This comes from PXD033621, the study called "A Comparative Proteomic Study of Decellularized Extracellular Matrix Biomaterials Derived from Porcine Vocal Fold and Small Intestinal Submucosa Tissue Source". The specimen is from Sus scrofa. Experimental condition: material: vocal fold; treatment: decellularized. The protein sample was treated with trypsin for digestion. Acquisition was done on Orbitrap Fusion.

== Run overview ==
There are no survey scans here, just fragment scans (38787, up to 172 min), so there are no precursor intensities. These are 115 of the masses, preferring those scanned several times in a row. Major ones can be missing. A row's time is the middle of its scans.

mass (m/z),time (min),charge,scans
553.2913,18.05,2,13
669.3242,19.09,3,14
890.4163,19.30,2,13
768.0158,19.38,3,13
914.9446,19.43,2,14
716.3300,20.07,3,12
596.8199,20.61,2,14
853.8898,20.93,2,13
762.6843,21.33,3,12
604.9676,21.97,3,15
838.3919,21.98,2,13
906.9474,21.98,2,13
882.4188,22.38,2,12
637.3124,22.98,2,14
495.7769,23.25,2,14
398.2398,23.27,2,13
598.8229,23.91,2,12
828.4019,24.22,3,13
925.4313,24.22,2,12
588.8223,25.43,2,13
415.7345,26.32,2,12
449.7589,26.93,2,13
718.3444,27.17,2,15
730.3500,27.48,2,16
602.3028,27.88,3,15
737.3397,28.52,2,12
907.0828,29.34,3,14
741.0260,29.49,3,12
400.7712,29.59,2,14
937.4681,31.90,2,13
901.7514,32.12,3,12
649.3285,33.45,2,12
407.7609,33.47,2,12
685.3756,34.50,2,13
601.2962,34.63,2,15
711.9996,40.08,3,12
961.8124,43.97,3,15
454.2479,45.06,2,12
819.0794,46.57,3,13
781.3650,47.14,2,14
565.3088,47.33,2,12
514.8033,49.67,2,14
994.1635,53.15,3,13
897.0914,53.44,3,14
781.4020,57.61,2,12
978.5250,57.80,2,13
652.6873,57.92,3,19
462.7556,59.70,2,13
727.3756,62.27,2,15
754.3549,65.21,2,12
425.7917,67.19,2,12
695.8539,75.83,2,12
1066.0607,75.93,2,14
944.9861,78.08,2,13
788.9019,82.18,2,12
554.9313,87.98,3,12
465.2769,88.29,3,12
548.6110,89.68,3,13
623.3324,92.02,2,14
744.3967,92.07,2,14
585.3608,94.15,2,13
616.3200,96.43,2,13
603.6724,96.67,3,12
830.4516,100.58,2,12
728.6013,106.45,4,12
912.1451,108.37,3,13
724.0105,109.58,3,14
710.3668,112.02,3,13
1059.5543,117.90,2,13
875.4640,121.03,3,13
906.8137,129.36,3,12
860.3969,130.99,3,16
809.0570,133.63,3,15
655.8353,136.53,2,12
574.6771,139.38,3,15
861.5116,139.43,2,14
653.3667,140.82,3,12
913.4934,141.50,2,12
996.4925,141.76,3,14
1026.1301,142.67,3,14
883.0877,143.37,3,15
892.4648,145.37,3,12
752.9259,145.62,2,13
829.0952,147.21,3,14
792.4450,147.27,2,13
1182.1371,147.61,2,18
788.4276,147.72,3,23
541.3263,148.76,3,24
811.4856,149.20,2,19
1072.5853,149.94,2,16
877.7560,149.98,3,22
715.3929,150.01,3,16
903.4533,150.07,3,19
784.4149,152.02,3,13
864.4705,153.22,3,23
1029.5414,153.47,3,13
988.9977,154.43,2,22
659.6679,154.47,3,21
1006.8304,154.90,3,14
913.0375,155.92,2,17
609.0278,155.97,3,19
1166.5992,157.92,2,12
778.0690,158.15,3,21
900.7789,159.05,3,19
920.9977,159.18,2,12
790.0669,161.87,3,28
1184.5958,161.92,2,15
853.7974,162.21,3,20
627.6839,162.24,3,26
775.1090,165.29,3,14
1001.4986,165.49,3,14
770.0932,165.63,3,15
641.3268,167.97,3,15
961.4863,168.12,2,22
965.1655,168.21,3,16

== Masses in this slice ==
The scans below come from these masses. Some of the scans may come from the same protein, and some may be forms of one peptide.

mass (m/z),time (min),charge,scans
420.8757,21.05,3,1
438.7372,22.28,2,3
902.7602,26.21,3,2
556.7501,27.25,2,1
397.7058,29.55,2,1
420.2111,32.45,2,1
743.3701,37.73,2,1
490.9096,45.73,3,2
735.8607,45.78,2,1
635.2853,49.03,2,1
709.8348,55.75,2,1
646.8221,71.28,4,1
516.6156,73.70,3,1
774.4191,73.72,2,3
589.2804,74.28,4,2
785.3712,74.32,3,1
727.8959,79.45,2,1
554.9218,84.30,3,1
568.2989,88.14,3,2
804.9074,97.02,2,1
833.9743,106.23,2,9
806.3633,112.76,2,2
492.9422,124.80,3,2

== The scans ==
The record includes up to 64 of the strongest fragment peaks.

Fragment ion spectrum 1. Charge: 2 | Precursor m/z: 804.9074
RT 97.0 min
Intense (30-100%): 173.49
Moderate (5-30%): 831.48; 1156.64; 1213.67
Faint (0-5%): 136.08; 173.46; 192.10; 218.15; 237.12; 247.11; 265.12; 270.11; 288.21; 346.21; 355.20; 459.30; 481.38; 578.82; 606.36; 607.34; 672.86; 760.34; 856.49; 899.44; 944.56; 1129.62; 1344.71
Peptide call: YTMGPDLPQFLQAK
ID confidence: very strong
Matched peaks: y2 = 218.15, y3 = 346.21, y4 = 459.30, y5 = 606.36, y7 = 831.48, y8 = 944.56, y10 = 1156.64, y10^2 = 578.82, y11 = 1213.67, y11^2 = 607.34, y12 = 1344.71, y12^2 = 672.86, b2 = 265.12, b2-H2O = 247.11, b7-H2O = 760.34, a2 = 237.12, int. GPD = 270.11, immonium Y = 136.08

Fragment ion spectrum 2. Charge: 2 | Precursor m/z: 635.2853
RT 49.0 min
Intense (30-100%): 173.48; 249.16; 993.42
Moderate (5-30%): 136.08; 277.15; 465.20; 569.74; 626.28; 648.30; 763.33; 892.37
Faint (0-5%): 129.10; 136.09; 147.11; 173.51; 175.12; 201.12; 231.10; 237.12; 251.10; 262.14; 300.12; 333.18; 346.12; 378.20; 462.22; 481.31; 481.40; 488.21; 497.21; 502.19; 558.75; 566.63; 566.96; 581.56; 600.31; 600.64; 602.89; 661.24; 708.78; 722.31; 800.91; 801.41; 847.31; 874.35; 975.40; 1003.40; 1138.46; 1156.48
Peptide call: LYTEDWEADK
ID confidence: very strong
Matched peaks: y1 = 147.11, y2 = 262.14, y3 = 333.18, y4 = 462.22, y5 = 648.30, y6 = 763.33, y7 = 892.37, y8 = 993.42, y8^2 = 497.21, y9 = 1156.48, b2 = 277.15, b3 = 378.20, y1-H2O = 129.10, y7-H2O = 874.35, y8-H2O = 975.40, y8-H2O^2 = 488.21, y9-H2O = 1138.46, y9-H2O^2 = 569.74, a2 = 249.16, p-H2O^2 = 626.28, int. TE = 231.10, int. TED = 346.12, int. DWEA = 502.19, immonium Y = 136.08

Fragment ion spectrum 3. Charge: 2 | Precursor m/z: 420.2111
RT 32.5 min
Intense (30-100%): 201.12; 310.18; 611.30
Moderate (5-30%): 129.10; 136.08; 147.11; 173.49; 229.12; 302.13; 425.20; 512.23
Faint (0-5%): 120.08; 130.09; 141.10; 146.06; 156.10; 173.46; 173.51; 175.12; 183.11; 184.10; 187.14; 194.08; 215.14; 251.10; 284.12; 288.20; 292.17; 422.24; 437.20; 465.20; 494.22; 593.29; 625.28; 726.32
Peptide call: DIVSDYK
ID confidence: very strong
Matched peaks: y1 = 147.11, y2 = 310.18, y3 = 425.20, y4 = 512.23, y5 = 611.30, b2 = 229.12, y1-H2O = 129.10, y1-NH3 = 130.09, y2-H2O = 292.17, y4-H2O = 494.22, y5-H2O = 593.29, a2 = 201.12, int. VSD-H2O = 284.12, int. VSD = 302.13, int. VSDY = 465.20, immonium Y = 136.08

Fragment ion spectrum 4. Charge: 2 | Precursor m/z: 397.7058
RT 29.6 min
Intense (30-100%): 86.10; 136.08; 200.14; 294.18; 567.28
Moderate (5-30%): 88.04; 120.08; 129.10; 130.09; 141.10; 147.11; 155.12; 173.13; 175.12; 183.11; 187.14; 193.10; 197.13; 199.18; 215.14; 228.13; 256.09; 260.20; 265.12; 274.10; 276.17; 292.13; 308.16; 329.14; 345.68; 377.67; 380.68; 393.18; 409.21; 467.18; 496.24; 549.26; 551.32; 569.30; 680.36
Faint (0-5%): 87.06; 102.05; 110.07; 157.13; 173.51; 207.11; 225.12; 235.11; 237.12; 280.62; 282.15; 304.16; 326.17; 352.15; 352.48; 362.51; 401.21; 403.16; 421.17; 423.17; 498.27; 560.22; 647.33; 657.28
Peptide call: NIASDFK
ID confidence: very strong
Matched peaks: y1 = 147.11, y2 = 294.18, y3 = 409.21, y4 = 496.24, y5 = 567.28, y6 = 680.36, b2 = 228.13, y1-H2O = 129.10, y1-NH3 = 130.09, y2-H2O = 276.17, y5-H2O = 549.26, b3-NH3 = 282.15, a1 = 87.06, a2 = 200.14, int. ASD-H2O = 256.09, int. ASD = 274.10, int. ASDF = 421.17, immonium L/I = 86.10, immonium D = 88.04, immonium F = 120.08

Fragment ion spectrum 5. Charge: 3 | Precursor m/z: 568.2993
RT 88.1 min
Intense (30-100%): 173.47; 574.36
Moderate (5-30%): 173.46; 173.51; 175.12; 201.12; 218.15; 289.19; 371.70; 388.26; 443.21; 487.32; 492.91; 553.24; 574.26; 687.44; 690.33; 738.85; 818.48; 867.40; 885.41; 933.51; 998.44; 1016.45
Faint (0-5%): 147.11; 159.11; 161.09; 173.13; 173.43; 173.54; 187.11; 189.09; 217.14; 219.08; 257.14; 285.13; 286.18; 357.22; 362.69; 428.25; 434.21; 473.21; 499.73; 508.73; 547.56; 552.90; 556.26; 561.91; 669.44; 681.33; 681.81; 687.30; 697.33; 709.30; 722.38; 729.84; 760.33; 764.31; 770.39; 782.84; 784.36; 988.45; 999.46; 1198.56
Peptide call: TSFHTPVDMLSVVAAK
ID confidence: very strong
Matched peaks: y1 = 147.11, y2 = 218.15, y3 = 289.19, y4 = 388.26, y5 = 487.32, y6 = 574.36, y7 = 687.44, y8 = 818.48, y9 = 933.51, b2 = 189.09, b4 = 473.21, b5 = 574.26, b7 = 770.39, b8 = 885.41, b8^2 = 443.21, b9 = 1016.45, b9^2 = 508.73, y2-NH3 = 201.12, y7-H2O = 669.44, b5-H2O = 556.26, b8-H2O = 867.40, b8-H2O^2 = 434.21, b9-H2O = 998.44, b9-H2O^2 = 499.73, b11-H2O = 1198.56, a2 = 161.09, int. SV-CO = 159.11, int. SV = 187.11, int. FH-CO = 257.14, int. FH = 285.13, int. SVV = 286.18, int. SVVA = 357.22

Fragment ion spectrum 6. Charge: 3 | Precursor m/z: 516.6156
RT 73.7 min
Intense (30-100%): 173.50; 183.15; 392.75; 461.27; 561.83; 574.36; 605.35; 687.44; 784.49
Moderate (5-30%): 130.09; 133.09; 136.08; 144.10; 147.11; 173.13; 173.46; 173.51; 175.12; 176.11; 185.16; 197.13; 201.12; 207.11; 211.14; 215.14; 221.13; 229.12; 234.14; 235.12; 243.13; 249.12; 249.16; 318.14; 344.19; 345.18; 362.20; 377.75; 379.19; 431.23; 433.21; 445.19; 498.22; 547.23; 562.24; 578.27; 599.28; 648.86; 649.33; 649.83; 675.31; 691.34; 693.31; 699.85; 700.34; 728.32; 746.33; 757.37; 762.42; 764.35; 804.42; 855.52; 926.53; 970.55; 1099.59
Peptide call: FTSIEDAPIIVQSK
ID confidence: very strong
Matched peaks: y1 = 147.11, y2 = 234.14, y3 = 362.20, y4 = 461.27, y5 = 574.36, y6 = 687.44, y7 = 784.49, y7^2 = 392.75, y8 = 855.52, y9 = 970.55, y10 = 1099.59, b2 = 249.12, b6 = 693.31, b7 = 764.35, y1-NH3 = 130.09, y3-H2O = 344.19, y3-NH3 = 345.18, b3-H2O = 318.14, b4-H2O = 431.23, b7-H2O = 746.33, a2 = 221.13, int. SI-CO = 173.13, int. PI-CO = 183.15, int. SI = 201.12, int. PI = 211.14, int. IE-CO = 215.14, int. IE = 243.13, int. SIED = 445.19

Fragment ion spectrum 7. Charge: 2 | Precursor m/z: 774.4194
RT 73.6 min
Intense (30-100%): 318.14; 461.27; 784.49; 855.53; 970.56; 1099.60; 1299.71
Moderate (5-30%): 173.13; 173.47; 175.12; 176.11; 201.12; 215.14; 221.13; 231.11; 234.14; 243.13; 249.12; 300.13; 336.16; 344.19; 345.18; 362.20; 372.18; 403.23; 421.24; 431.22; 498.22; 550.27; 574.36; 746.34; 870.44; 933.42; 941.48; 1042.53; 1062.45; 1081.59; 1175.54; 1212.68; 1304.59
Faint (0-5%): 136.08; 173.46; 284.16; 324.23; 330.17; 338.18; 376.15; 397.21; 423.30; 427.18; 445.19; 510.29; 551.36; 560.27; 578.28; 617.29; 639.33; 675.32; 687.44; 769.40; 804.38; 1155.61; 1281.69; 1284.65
Same neutral mass as scan 6, in a different charge state and at about the same time. The peaks in common include that scan's y3, y4, y5, y6, y7, y8, y9 and y10.
Peptide call: FTSIEDAPIIVQSK
ID confidence: very strong
Matched peaks: y2 = 234.14, y3 = 362.20, y4 = 461.27, y5 = 574.36, y6 = 687.44, y7 = 784.49, y8 = 855.53, y9 = 970.56, y10 = 1099.60, y11 = 1212.68, y12 = 1299.71, b2 = 249.12, b3 = 336.16, b5 = 578.28, y3-H2O = 344.19, y3-NH3 = 345.18, y10-H2O = 1081.59, y12-H2O = 1281.69, b2-H2O = 231.11, b3-H2O = 318.14, b4-H2O = 431.22, b5-H2O = 560.27, a2 = 221.13, int. SI-CO = 173.13, int. SI = 201.12, int. IE-CO = 215.14, int. IE = 243.13, int. PII = 324.23, int. SIE = 330.17, int. DAPI = 397.21, int. PIIV = 423.30, int. SIED = 445.19, int. PIIVQ = 551.36
Probably mixed in: YTEITATYFQGVR/2 at m/z 774.89, with y1 = 175.12, y6 = 769.40, y7 = 870.44, y8 = 941.48, y9 = 1042.53, y10 = 1155.61, y11 = 1284.65

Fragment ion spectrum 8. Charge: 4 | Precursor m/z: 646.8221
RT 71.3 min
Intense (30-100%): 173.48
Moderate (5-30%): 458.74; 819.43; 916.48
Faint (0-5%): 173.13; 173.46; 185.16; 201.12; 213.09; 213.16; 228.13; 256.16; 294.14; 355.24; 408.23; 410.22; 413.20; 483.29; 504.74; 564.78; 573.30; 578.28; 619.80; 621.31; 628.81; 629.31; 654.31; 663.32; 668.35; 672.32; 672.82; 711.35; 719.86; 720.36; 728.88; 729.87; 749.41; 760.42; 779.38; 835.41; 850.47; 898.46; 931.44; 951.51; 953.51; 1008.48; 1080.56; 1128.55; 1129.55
Peptide call: KGHAEQQTQFTSLPDPPDIEFAK
ID confidence: strong
Matched peaks: y7 = 819.43, y7^2 = 410.22, y8 = 916.48, y8^2 = 458.74, y10 = 1128.55, y10^2 = 564.78, b7 = 779.38, b8^3 = 294.14, b9 = 1008.48, b9^2 = 504.74, b10^2 = 578.28, b11^2 = 628.81, b12^2 = 672.32, b13^2 = 728.88, y2-NH3 = 201.12, y8-H2O = 898.46, b11-H2O^2 = 619.80, b12-H2O^2 = 663.32, b13-H2O^2 = 719.86, b13-NH3^2 = 720.36, int. SLPD = 413.20, b11^2 13C = 629.31, b12^2 13C = 672.82, y10 13C = 1129.55

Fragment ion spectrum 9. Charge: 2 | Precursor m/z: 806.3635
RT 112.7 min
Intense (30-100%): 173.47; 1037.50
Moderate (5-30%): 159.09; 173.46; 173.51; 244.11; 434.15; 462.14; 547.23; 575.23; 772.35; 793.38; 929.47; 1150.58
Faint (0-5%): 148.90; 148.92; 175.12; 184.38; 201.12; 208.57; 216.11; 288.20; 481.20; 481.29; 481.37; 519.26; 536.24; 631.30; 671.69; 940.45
Peptide call: GC(cm)GWIPFGSLEMEK
ID confidence: strong
Matched peaks: y4 = 536.24, y7 = 793.38, y8 = 940.45, y9 = 1037.50, y9^2 = 519.26, y10 = 1150.58, b4 = 462.14, b5 = 575.23, y5-H2O = 631.30, a4 = 434.15, a5 = 547.23, int. SL = 201.12, int. GW-CO = 216.11, int. GW = 244.11, immonium W = 159.09

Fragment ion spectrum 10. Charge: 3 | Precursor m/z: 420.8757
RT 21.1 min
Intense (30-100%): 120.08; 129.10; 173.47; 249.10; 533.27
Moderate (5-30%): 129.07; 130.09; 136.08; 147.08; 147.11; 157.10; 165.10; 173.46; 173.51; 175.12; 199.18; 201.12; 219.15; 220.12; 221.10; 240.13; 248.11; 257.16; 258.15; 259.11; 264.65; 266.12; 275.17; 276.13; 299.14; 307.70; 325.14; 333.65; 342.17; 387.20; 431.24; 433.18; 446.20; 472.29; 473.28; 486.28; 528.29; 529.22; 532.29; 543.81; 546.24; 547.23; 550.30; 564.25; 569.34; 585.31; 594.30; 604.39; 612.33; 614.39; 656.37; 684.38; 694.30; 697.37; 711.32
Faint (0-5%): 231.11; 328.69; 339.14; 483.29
Peptide call: QHPSNFQFQK
ID confidence: very strong
Matched peaks: y1 = 147.11, y2 = 275.17, y4 = 550.30, y5 = 697.37, b2 = 266.12, b5 = 564.25, b6 = 711.32, y1-H2O = 129.10, y1-NH3 = 130.09, y2-H2O = 257.16, y2-NH3 = 258.15, y4-H2O = 532.29, y4-NH3 = 533.27, b2-H2O = 248.11, b2-NH3 = 249.10, b4-NH3 = 433.18, b5-H2O = 546.24, int. FQ = 276.13, int. PSN = 299.14, int. PSNF = 446.20, immonium F = 120.08

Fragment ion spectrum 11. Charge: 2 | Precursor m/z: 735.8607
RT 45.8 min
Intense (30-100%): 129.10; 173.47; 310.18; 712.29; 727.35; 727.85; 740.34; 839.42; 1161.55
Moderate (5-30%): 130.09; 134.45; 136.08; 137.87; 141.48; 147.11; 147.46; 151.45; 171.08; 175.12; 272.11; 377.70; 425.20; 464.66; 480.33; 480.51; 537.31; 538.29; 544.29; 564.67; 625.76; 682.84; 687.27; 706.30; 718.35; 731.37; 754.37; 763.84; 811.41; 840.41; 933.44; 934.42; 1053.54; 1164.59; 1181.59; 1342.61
Peptide call: KC(cm)QTLVSDIDYK
ID confidence: very strong
Matched peaks: y1 = 147.11, y2 = 310.18, y3 = 425.20, y4 = 538.29, y6 = 740.34, y7 = 839.42, y9 = 1053.54, y10 = 1181.59, y11 = 1342.61, b6 = 731.37, b8 = 933.44, b10 = 1161.55, y1-H2O = 129.10, y1-NH3 = 130.09, y10-NH3 = 1164.59, b2-H2O = 272.11, p-NH3^2 = 727.35, immonium Y = 136.08, p-NH3^2 13C = 727.85

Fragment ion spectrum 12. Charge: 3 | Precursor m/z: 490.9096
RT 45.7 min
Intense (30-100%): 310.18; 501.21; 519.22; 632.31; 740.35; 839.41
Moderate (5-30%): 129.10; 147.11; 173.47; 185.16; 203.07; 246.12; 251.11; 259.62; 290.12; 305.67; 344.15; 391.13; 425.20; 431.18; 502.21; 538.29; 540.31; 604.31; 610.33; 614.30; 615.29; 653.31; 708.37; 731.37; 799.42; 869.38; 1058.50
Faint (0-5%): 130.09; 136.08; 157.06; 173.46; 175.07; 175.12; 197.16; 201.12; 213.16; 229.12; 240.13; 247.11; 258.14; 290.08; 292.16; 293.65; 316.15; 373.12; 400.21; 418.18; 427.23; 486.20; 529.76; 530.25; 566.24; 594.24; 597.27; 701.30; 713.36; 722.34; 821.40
The same neutral mass as scan 11, in a different charge state and at about the same time. The peaks in common include that scan's b6, y1, y2, y3, y4, y6 and y7.
Peptide call: KC(cm)QTLVSDIDYK
ID confidence: very strong
Matched peaks: y1 = 147.11, y2 = 310.18, y3 = 425.20, y4 = 538.29, y5 = 653.31, y6 = 740.35, y7 = 839.41, b2 = 290.12, b3 = 418.18, b4 = 519.22, b5 = 632.31, b6 = 731.37, y1-H2O = 129.10, y1-NH3 = 130.09, y2-H2O = 292.16, y6-H2O = 722.34, y7-H2O = 821.40, b4-H2O = 501.21, b4-H2O^2 = 251.11, b5-H2O = 614.30, b6-H2O = 713.36, a5 = 604.31, int. SD-CO = 175.07, int. LV-CO = 185.16, int. DI-CO = 201.12, int. SD = 203.07, int. LV = 213.16, int. DI = 229.12, int. C(cm)Q = 290.08, int. SDI = 316.15, int. DID = 344.15, int. C(cm)QT-H2O = 373.12, int. C(cm)QT = 391.13, int. SDID = 431.18, immonium Y = 136.08

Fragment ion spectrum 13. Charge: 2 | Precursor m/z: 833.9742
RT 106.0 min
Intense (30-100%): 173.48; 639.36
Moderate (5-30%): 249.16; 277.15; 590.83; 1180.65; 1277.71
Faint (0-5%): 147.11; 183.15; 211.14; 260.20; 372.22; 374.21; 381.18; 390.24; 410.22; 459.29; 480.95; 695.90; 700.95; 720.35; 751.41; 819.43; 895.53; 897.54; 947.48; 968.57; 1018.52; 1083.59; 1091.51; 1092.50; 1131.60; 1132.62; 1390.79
Peptide call: YLLPPDAPELVQAIK
ID confidence: very strong
Matched peaks: y1 = 147.11, y2 = 260.20, y4 = 459.29, y8 = 897.54, y9 = 968.57, y10 = 1083.59, y11 = 1180.65, y11^2 = 590.83, y12 = 1277.71, y12^2 = 639.36, y13 = 1390.79, y13^2 = 695.90, b2 = 277.15, b3 = 390.24, b3-H2O = 372.22, a2 = 249.16, int. LP-CO = 183.15, int. LP = 211.14, int. PPDA = 381.18

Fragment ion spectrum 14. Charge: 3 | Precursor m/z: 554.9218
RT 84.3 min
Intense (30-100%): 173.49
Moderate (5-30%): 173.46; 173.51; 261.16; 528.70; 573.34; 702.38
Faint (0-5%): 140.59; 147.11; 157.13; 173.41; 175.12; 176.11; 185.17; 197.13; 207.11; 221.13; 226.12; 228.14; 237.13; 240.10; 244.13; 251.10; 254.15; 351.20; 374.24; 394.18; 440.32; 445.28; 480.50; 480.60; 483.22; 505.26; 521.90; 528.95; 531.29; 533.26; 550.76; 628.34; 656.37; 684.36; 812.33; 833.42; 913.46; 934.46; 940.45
Peptide call: FTYAMDTMEQALNK
ID confidence: very strong
Matched peaks: y1 = 147.11, y2 = 261.16, y3 = 374.24, y4 = 445.28, y5 = 573.34, y6 = 702.38, y7 = 833.42, y8 = 934.46, b4 = 483.22, y2-NH3 = 244.13, y6-H2O = 684.36, b3-H2O = 394.18, b7-H2O = 812.33, a2 = 221.13

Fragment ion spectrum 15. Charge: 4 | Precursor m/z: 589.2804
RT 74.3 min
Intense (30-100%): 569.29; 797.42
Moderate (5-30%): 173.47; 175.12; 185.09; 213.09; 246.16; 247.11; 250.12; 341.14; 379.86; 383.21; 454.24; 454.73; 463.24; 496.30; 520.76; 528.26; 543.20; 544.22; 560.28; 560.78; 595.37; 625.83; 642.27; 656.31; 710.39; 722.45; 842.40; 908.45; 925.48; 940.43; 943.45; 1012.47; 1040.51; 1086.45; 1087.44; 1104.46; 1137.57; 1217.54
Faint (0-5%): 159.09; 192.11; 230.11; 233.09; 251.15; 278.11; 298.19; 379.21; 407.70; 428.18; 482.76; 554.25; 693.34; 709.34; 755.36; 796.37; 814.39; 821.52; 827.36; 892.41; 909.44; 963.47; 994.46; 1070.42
Peptide call: NYLHQWTC(cm)LPDQSDVIHAR
ID confidence: very strong
Matched peaks: y1 = 175.12, y2 = 246.16, y3 = 383.21, y3^2 = 192.11, y4 = 496.30, y5 = 595.37, y5^2 = 298.19, y6 = 710.39, y7 = 797.42, y8 = 925.48, y8^2 = 463.24, y9 = 1040.51, y9^2 = 520.76, y10 = 1137.57, y10^2 = 569.29, y10^3 = 379.86, y11^2 = 625.83, b2 = 278.11, b4 = 528.26, b5 = 656.31, b6 = 842.40, b7 = 943.45, b8 = 1104.46, b9 = 1217.54, y8-NH3 = 908.45, y8-H2O^2 = 454.24, y8-NH3^2 = 454.73, y10-H2O^2 = 560.28, y10-NH3^2 = 560.78, b8-H2O = 1086.45, b8-NH3^2 = 544.22, a2 = 250.12, int. PD-CO = 185.09, int. PD = 213.09, int. LH = 251.15, int. PDQ = 341.14, int. LHQ = 379.21, int. PDQS = 428.18, int. PDQSD = 543.20, int. PDQSDV = 642.27, immonium W = 159.09

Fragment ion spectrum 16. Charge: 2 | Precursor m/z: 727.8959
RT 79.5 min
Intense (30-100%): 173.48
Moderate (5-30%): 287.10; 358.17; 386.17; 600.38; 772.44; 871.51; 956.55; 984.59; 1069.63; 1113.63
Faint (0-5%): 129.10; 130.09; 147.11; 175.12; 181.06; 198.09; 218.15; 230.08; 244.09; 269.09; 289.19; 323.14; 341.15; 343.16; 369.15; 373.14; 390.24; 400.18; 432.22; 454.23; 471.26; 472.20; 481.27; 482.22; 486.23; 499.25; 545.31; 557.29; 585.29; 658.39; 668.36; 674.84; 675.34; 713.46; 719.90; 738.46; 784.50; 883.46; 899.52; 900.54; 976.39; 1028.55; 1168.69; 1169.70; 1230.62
Peptide call: GN(deam)NVLGDAIPITAAK
ID confidence: moderate
Not ruled out: GNN(deam)VLGDAIPITAAK - very weak
Same sequence; the site is what is uncertain.
Matched peaks (best match): y1 = 147.11, y2 = 218.15, y3 = 289.19, y4 = 390.24, y6 = 600.38, y7 = 713.46, y8 = 784.50, y9 = 899.52, y10 = 956.55, y11 = 1069.63, y12 = 1168.69, b3 = 287.10, b4 = 386.17, b5 = 499.25, y1-H2O = 129.10, y1-NH3 = 130.09, b3-H2O = 269.09, b4-NH3 = 369.15, b5-NH3 = 482.22, a4 = 358.17, a5 = 471.26, int. GDA = 244.09

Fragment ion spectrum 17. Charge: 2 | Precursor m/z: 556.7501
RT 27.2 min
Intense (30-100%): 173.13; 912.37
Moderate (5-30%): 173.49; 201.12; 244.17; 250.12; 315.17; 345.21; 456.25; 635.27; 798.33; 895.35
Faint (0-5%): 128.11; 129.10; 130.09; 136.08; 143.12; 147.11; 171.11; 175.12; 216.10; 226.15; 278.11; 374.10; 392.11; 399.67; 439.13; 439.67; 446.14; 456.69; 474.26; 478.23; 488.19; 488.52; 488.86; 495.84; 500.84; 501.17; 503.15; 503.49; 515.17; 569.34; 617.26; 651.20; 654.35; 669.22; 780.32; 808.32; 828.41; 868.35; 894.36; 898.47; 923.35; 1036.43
Peptide call: SINYC(cm)ETPK
ID confidence: very strong
Matched peaks: y1 = 147.11, y2 = 244.17, y3 = 345.21, y4 = 474.26, y5 = 635.27, y6 = 798.33, y6^2 = 399.67, y7 = 912.37, y7^2 = 456.69, b2 = 201.12, b3 = 315.17, b4 = 478.23, y1-H2O = 129.10, y1-NH3 = 130.09, y2-H2O = 226.15, y5-H2O = 617.26, y6-H2O = 780.32, y7-H2O = 894.36, y7-NH3 = 895.35, a2 = 173.13, int. NY-CO = 250.12, int. NY = 278.11, int. C(cm)ET-H2O = 374.10, int. C(cm)ET = 392.11, int. NYC(cm) = 439.13, immonium Y = 136.08

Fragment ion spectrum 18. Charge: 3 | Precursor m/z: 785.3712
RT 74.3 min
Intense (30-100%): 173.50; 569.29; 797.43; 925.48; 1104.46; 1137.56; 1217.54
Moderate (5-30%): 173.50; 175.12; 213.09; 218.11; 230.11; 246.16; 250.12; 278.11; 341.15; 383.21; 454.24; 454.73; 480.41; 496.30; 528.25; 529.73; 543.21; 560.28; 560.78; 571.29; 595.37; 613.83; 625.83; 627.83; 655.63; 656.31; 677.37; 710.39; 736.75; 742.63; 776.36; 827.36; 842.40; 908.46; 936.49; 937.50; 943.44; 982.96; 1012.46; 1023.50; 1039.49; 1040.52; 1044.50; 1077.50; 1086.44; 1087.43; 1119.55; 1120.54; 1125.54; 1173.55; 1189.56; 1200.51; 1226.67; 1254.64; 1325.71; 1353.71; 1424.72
Same neutral mass as scan 15, at another charge and at about the same time. Shared peaks include that scan's y5, y6, y7, y8, y9, y10, y10^2 and y11^2.
Peptide call: NYLHQWTC(cm)LPDQSDVIHAR
ID confidence: very strong
Matched peaks: y1 = 175.12, y2 = 246.16, y3 = 383.21, y4 = 496.30, y5 = 595.37, y6 = 710.39, y7 = 797.43, y8 = 925.48, y9 = 1040.52, y10 = 1137.56, y10^2 = 569.29, y11^2 = 625.83, b2 = 278.11, b4 = 528.25, b5 = 656.31, b6 = 842.40, b7 = 943.44, b8 = 1104.46, b9 = 1217.54, y8-NH3 = 908.46, y8-H2O^2 = 454.24, y8-NH3^2 = 454.73, y10-H2O = 1119.55, y10-H2O^2 = 560.28, y10-NH3^2 = 560.78, b8-H2O = 1086.44, b8-NH3 = 1087.43, b9-NH3 = 1200.51, a2 = 250.12, int. PD = 213.09, int. PDQ = 341.15, int. PDQSD = 543.21

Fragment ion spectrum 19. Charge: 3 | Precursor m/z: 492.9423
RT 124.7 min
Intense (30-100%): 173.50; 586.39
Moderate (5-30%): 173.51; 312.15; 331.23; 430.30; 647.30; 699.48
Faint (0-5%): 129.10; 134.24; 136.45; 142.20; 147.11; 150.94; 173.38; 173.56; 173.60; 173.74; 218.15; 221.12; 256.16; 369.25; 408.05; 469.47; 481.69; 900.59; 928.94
Peptide call: FTSPVDMLGVVLAK
ID confidence: very strong
Matched peaks: y1 = 147.11, y2 = 218.15, y3 = 331.23, y4 = 430.30, y6 = 586.39, y7 = 699.48, b6 = 647.30, y1-H2O = 129.10, int. GVV = 256.16, int. PVD = 312.15, int. LGVV = 369.25

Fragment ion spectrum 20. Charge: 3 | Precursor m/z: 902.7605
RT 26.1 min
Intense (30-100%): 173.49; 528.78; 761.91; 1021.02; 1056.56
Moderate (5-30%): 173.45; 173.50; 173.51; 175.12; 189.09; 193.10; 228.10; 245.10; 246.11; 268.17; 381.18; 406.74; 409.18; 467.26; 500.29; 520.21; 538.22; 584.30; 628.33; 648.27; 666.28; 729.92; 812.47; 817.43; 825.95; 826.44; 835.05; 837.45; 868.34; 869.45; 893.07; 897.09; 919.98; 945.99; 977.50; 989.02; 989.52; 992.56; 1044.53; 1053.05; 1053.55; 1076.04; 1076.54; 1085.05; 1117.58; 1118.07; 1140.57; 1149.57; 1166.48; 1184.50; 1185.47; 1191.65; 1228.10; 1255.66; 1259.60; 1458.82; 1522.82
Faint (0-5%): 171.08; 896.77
Peptide call: TSGYEQSDTSQPAVAQPM(ox)PSKPVER
ID confidence: very strong
Matched peaks: y1 = 175.12, y4 = 500.29, y7 = 812.47, y7^2 = 406.74, y9 = 1056.56, y9^2 = 528.78, y11 = 1255.66, y11^2 = 628.33, y14 = 1522.82, y14^2 = 761.91, y15^2 = 825.95, y16^2 = 869.45, y17^2 = 919.98, y18^2 = 977.50, y19^2 = 1021.02, y20^2 = 1085.05, y21^2 = 1149.57, y23^2 = 1259.60, b2 = 189.09, b3 = 246.11, b4 = 409.18, b5 = 538.22, b6 = 666.28, b8 = 868.34, y9-CH4SO = 992.56, y10-NH3^2 = 584.30, y14-CH4SO = 1458.82, y14-CH4SO^2 = 729.92, y15-NH3^2 = 817.43, y19-CH4SO^2 = 989.02, y20-CH4SO^2 = 1053.05, y20-H2O^2 = 1076.04, y20-NH3^2 = 1076.54, y21-H2O^2 = 1140.57, b2-H2O = 171.08, b3-H2O = 228.10, b5-H2O = 520.21, b6-H2O = 648.27, b11-H2O = 1166.48, a4 = 381.18, p-H2O^3 = 896.77, p-NH3^3 = 897.09, int. PM(ox) = 245.10, int. PAV = 268.17, int. PAVAQ = 467.26, y19-CH4SO^2 13C = 989.52, y20-CH4SO^2 13C = 1053.55

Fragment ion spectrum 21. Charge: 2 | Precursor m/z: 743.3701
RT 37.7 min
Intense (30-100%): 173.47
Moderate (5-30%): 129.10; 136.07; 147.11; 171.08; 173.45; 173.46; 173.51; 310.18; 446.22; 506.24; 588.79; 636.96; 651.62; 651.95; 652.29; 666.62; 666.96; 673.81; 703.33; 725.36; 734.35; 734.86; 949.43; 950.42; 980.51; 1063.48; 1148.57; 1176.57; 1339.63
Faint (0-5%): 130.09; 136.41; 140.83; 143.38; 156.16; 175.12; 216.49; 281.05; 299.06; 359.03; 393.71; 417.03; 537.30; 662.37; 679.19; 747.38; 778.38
Peptide call: RAYDLQSDNLYK
ID confidence: very strong
Matched peaks: y1 = 147.11, y2 = 310.18, y4 = 537.30, y8 = 980.51, b4 = 506.24, b6 = 747.38, b8 = 949.43, b9 = 1063.48, b10 = 1176.57, b10^2 = 588.79, b11 = 1339.63, y1-H2O = 129.10, y1-NH3 = 130.09, a10 = 1148.57, p-NH3^2 = 734.86, immonium Y = 136.07

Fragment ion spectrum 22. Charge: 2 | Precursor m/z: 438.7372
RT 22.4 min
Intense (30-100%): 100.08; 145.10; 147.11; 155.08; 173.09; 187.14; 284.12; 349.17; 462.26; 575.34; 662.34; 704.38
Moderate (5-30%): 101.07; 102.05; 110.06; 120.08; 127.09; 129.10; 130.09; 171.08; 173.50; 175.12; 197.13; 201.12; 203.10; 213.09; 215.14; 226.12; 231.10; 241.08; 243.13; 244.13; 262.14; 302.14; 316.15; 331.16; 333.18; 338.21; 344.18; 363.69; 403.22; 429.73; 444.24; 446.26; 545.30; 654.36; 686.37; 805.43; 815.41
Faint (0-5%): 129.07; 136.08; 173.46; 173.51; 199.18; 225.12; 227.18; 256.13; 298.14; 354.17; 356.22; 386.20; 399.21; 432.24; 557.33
Peptide call: ATEILSDK
ID confidence: very strong
Matched peaks: y1 = 147.11, y2 = 262.14, y3 = 349.17, y4 = 462.26, y5 = 575.34, y6 = 704.38, y7 = 805.43, y7^2 = 403.22, b2 = 173.09, b3 = 302.14, y1-H2O = 129.10, y1-NH3 = 130.09, y2-H2O = 244.13, y3-H2O = 331.16, y4-H2O = 444.24, y5-H2O = 557.33, y6-H2O = 686.37, y6-NH3^2 = 344.18, b2-H2O = 155.08, b3-H2O = 284.12, a2 = 145.10, p-H2O^2 = 429.73, int. IL-CO = 199.18, int. LS = 201.12, int. TE-CO = 203.10, int. TE-H2O = 213.09, int. EI-CO = 215.14, int. EI-H2O = 225.12, int. IL = 227.18, int. TE = 231.10, int. EI = 243.13, int. LSD-H2O = 298.14, int. LSD = 316.15, int. EIL-H2O = 338.21, int. EIL = 356.22, immonium E = 102.05

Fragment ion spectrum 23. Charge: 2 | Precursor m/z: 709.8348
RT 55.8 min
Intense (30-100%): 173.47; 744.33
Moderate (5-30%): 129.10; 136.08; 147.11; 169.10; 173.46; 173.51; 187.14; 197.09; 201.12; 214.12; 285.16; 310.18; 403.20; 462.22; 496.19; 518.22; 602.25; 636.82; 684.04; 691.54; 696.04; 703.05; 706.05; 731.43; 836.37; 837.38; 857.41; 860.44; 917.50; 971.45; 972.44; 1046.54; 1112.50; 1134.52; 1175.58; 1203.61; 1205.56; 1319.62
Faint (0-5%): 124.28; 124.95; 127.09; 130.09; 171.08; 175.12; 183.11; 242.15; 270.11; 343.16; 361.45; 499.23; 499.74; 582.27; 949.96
Peptide call: VNAYNISESMYK
ID confidence: very strong
Matched peaks: y1 = 147.11, y2 = 310.18, y6 = 744.33, y7 = 857.41, y8 = 971.45, y9 = 1134.52, y10 = 1205.56, y11 = 1319.62, b2 = 214.12, b3 = 285.16, y1-H2O = 129.10, y1-NH3 = 130.09, b2-NH3 = 197.09, immonium Y = 136.08

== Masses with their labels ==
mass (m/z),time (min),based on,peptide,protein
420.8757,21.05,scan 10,QHPSNFQFQK,Nebulin isoform 3 (A0A481BBQ7)
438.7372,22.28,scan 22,ATEILSDK,a variant or close relative of Nebulin isoform 3 (A0A481BBQ7)
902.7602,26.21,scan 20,TSGYEQSDTSQPAVAQPM(ox)PSKPVER,a variant or close relative of Nebulin isoform 3 (A0A481BBQ7)
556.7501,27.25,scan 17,SINYC(cm)ETPK,Nebulin isoform 3 (A0A481BBQ7)
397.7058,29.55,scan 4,NIASDFK,Nebulin isoform 3 (A0A481BBQ7)
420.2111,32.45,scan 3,DIVSDYK,a variant or close relative of Nebulin isoform 3 (A0A481BBQ7)
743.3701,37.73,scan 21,RAYDLQSDNLYK,a variant or close relative of Nebulin isoform 3 (A0A481BBQ7)
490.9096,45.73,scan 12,KC(cm)QTLVSDIDYK,a variant or close relative of Nebulin isoform 3 (A0A481BBQ7)
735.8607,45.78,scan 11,KC(cm)QTLVSDIDYK,a variant or close relative of Nebulin isoform 3 (A0A481BBQ7)
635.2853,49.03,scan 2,LYTEDWEADK,Nebulin isoform 3 (A0A481BBQ7)
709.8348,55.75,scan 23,VNAYNISESMYK,Nebulin isoform 3 (A0A481BBQ7)
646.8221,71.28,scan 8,KGHAEQQTQFTSLPDPPDIEFAK,Nebulin isoform 3 (A0A481BBQ7)
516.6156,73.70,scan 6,FTSIEDAPIIVQSK,Nebulin isoform 3 (A0A481BBQ7)
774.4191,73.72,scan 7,FTSIEDAPIIVQSK,Nebulin isoform 3 (A0A481BBQ7)
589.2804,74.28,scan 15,NYLHQWTC(cm)LPDQSDVIHAR,a variant or close relative of Nebulin isoform 3 (A0A481BBQ7)
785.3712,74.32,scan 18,NYLHQWTC(cm)LPDQSDVIHAR,a variant or close relative of Nebulin isoform 3 (A0A481BBQ7)
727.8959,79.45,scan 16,GN(deam)NVLGDAIPITAAK (site uncertain),Nebulin isoform 3 (A0A481BBQ7)
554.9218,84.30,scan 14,FTYAMDTMEQALNK,Nebulin isoform 3 (A0A481BBQ7)
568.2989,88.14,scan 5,TSFHTPVDMLSVVAAK,Nebulin isoform 3 (A0A481BBQ7)
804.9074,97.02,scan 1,YTMGPDLPQFLQAK,Nebulin isoform 3 (A0A481BBQ7)
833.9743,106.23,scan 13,YLLPPDAPELVQAIK,Nebulin isoform 3 (A0A481BBQ7)
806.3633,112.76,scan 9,GC(cm)GWIPFGSLEMEK,Nebulin isoform 3 (A0A481BBQ7)
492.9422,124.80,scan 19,FTSPVDMLGVVLAK,Nebulin isoform 3 (A0A481BBQ7)

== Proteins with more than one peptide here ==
- Scans 1, 2, 3, 4, 5, 6, 7, 8, 9, 10, 11, 12, 13, 14, 15, 16, 17, 18, 19, 20, 21, 22 and 23: 20 peptides of Nebulin isoform 3 (A0A481BBQ7) or of its close relatives.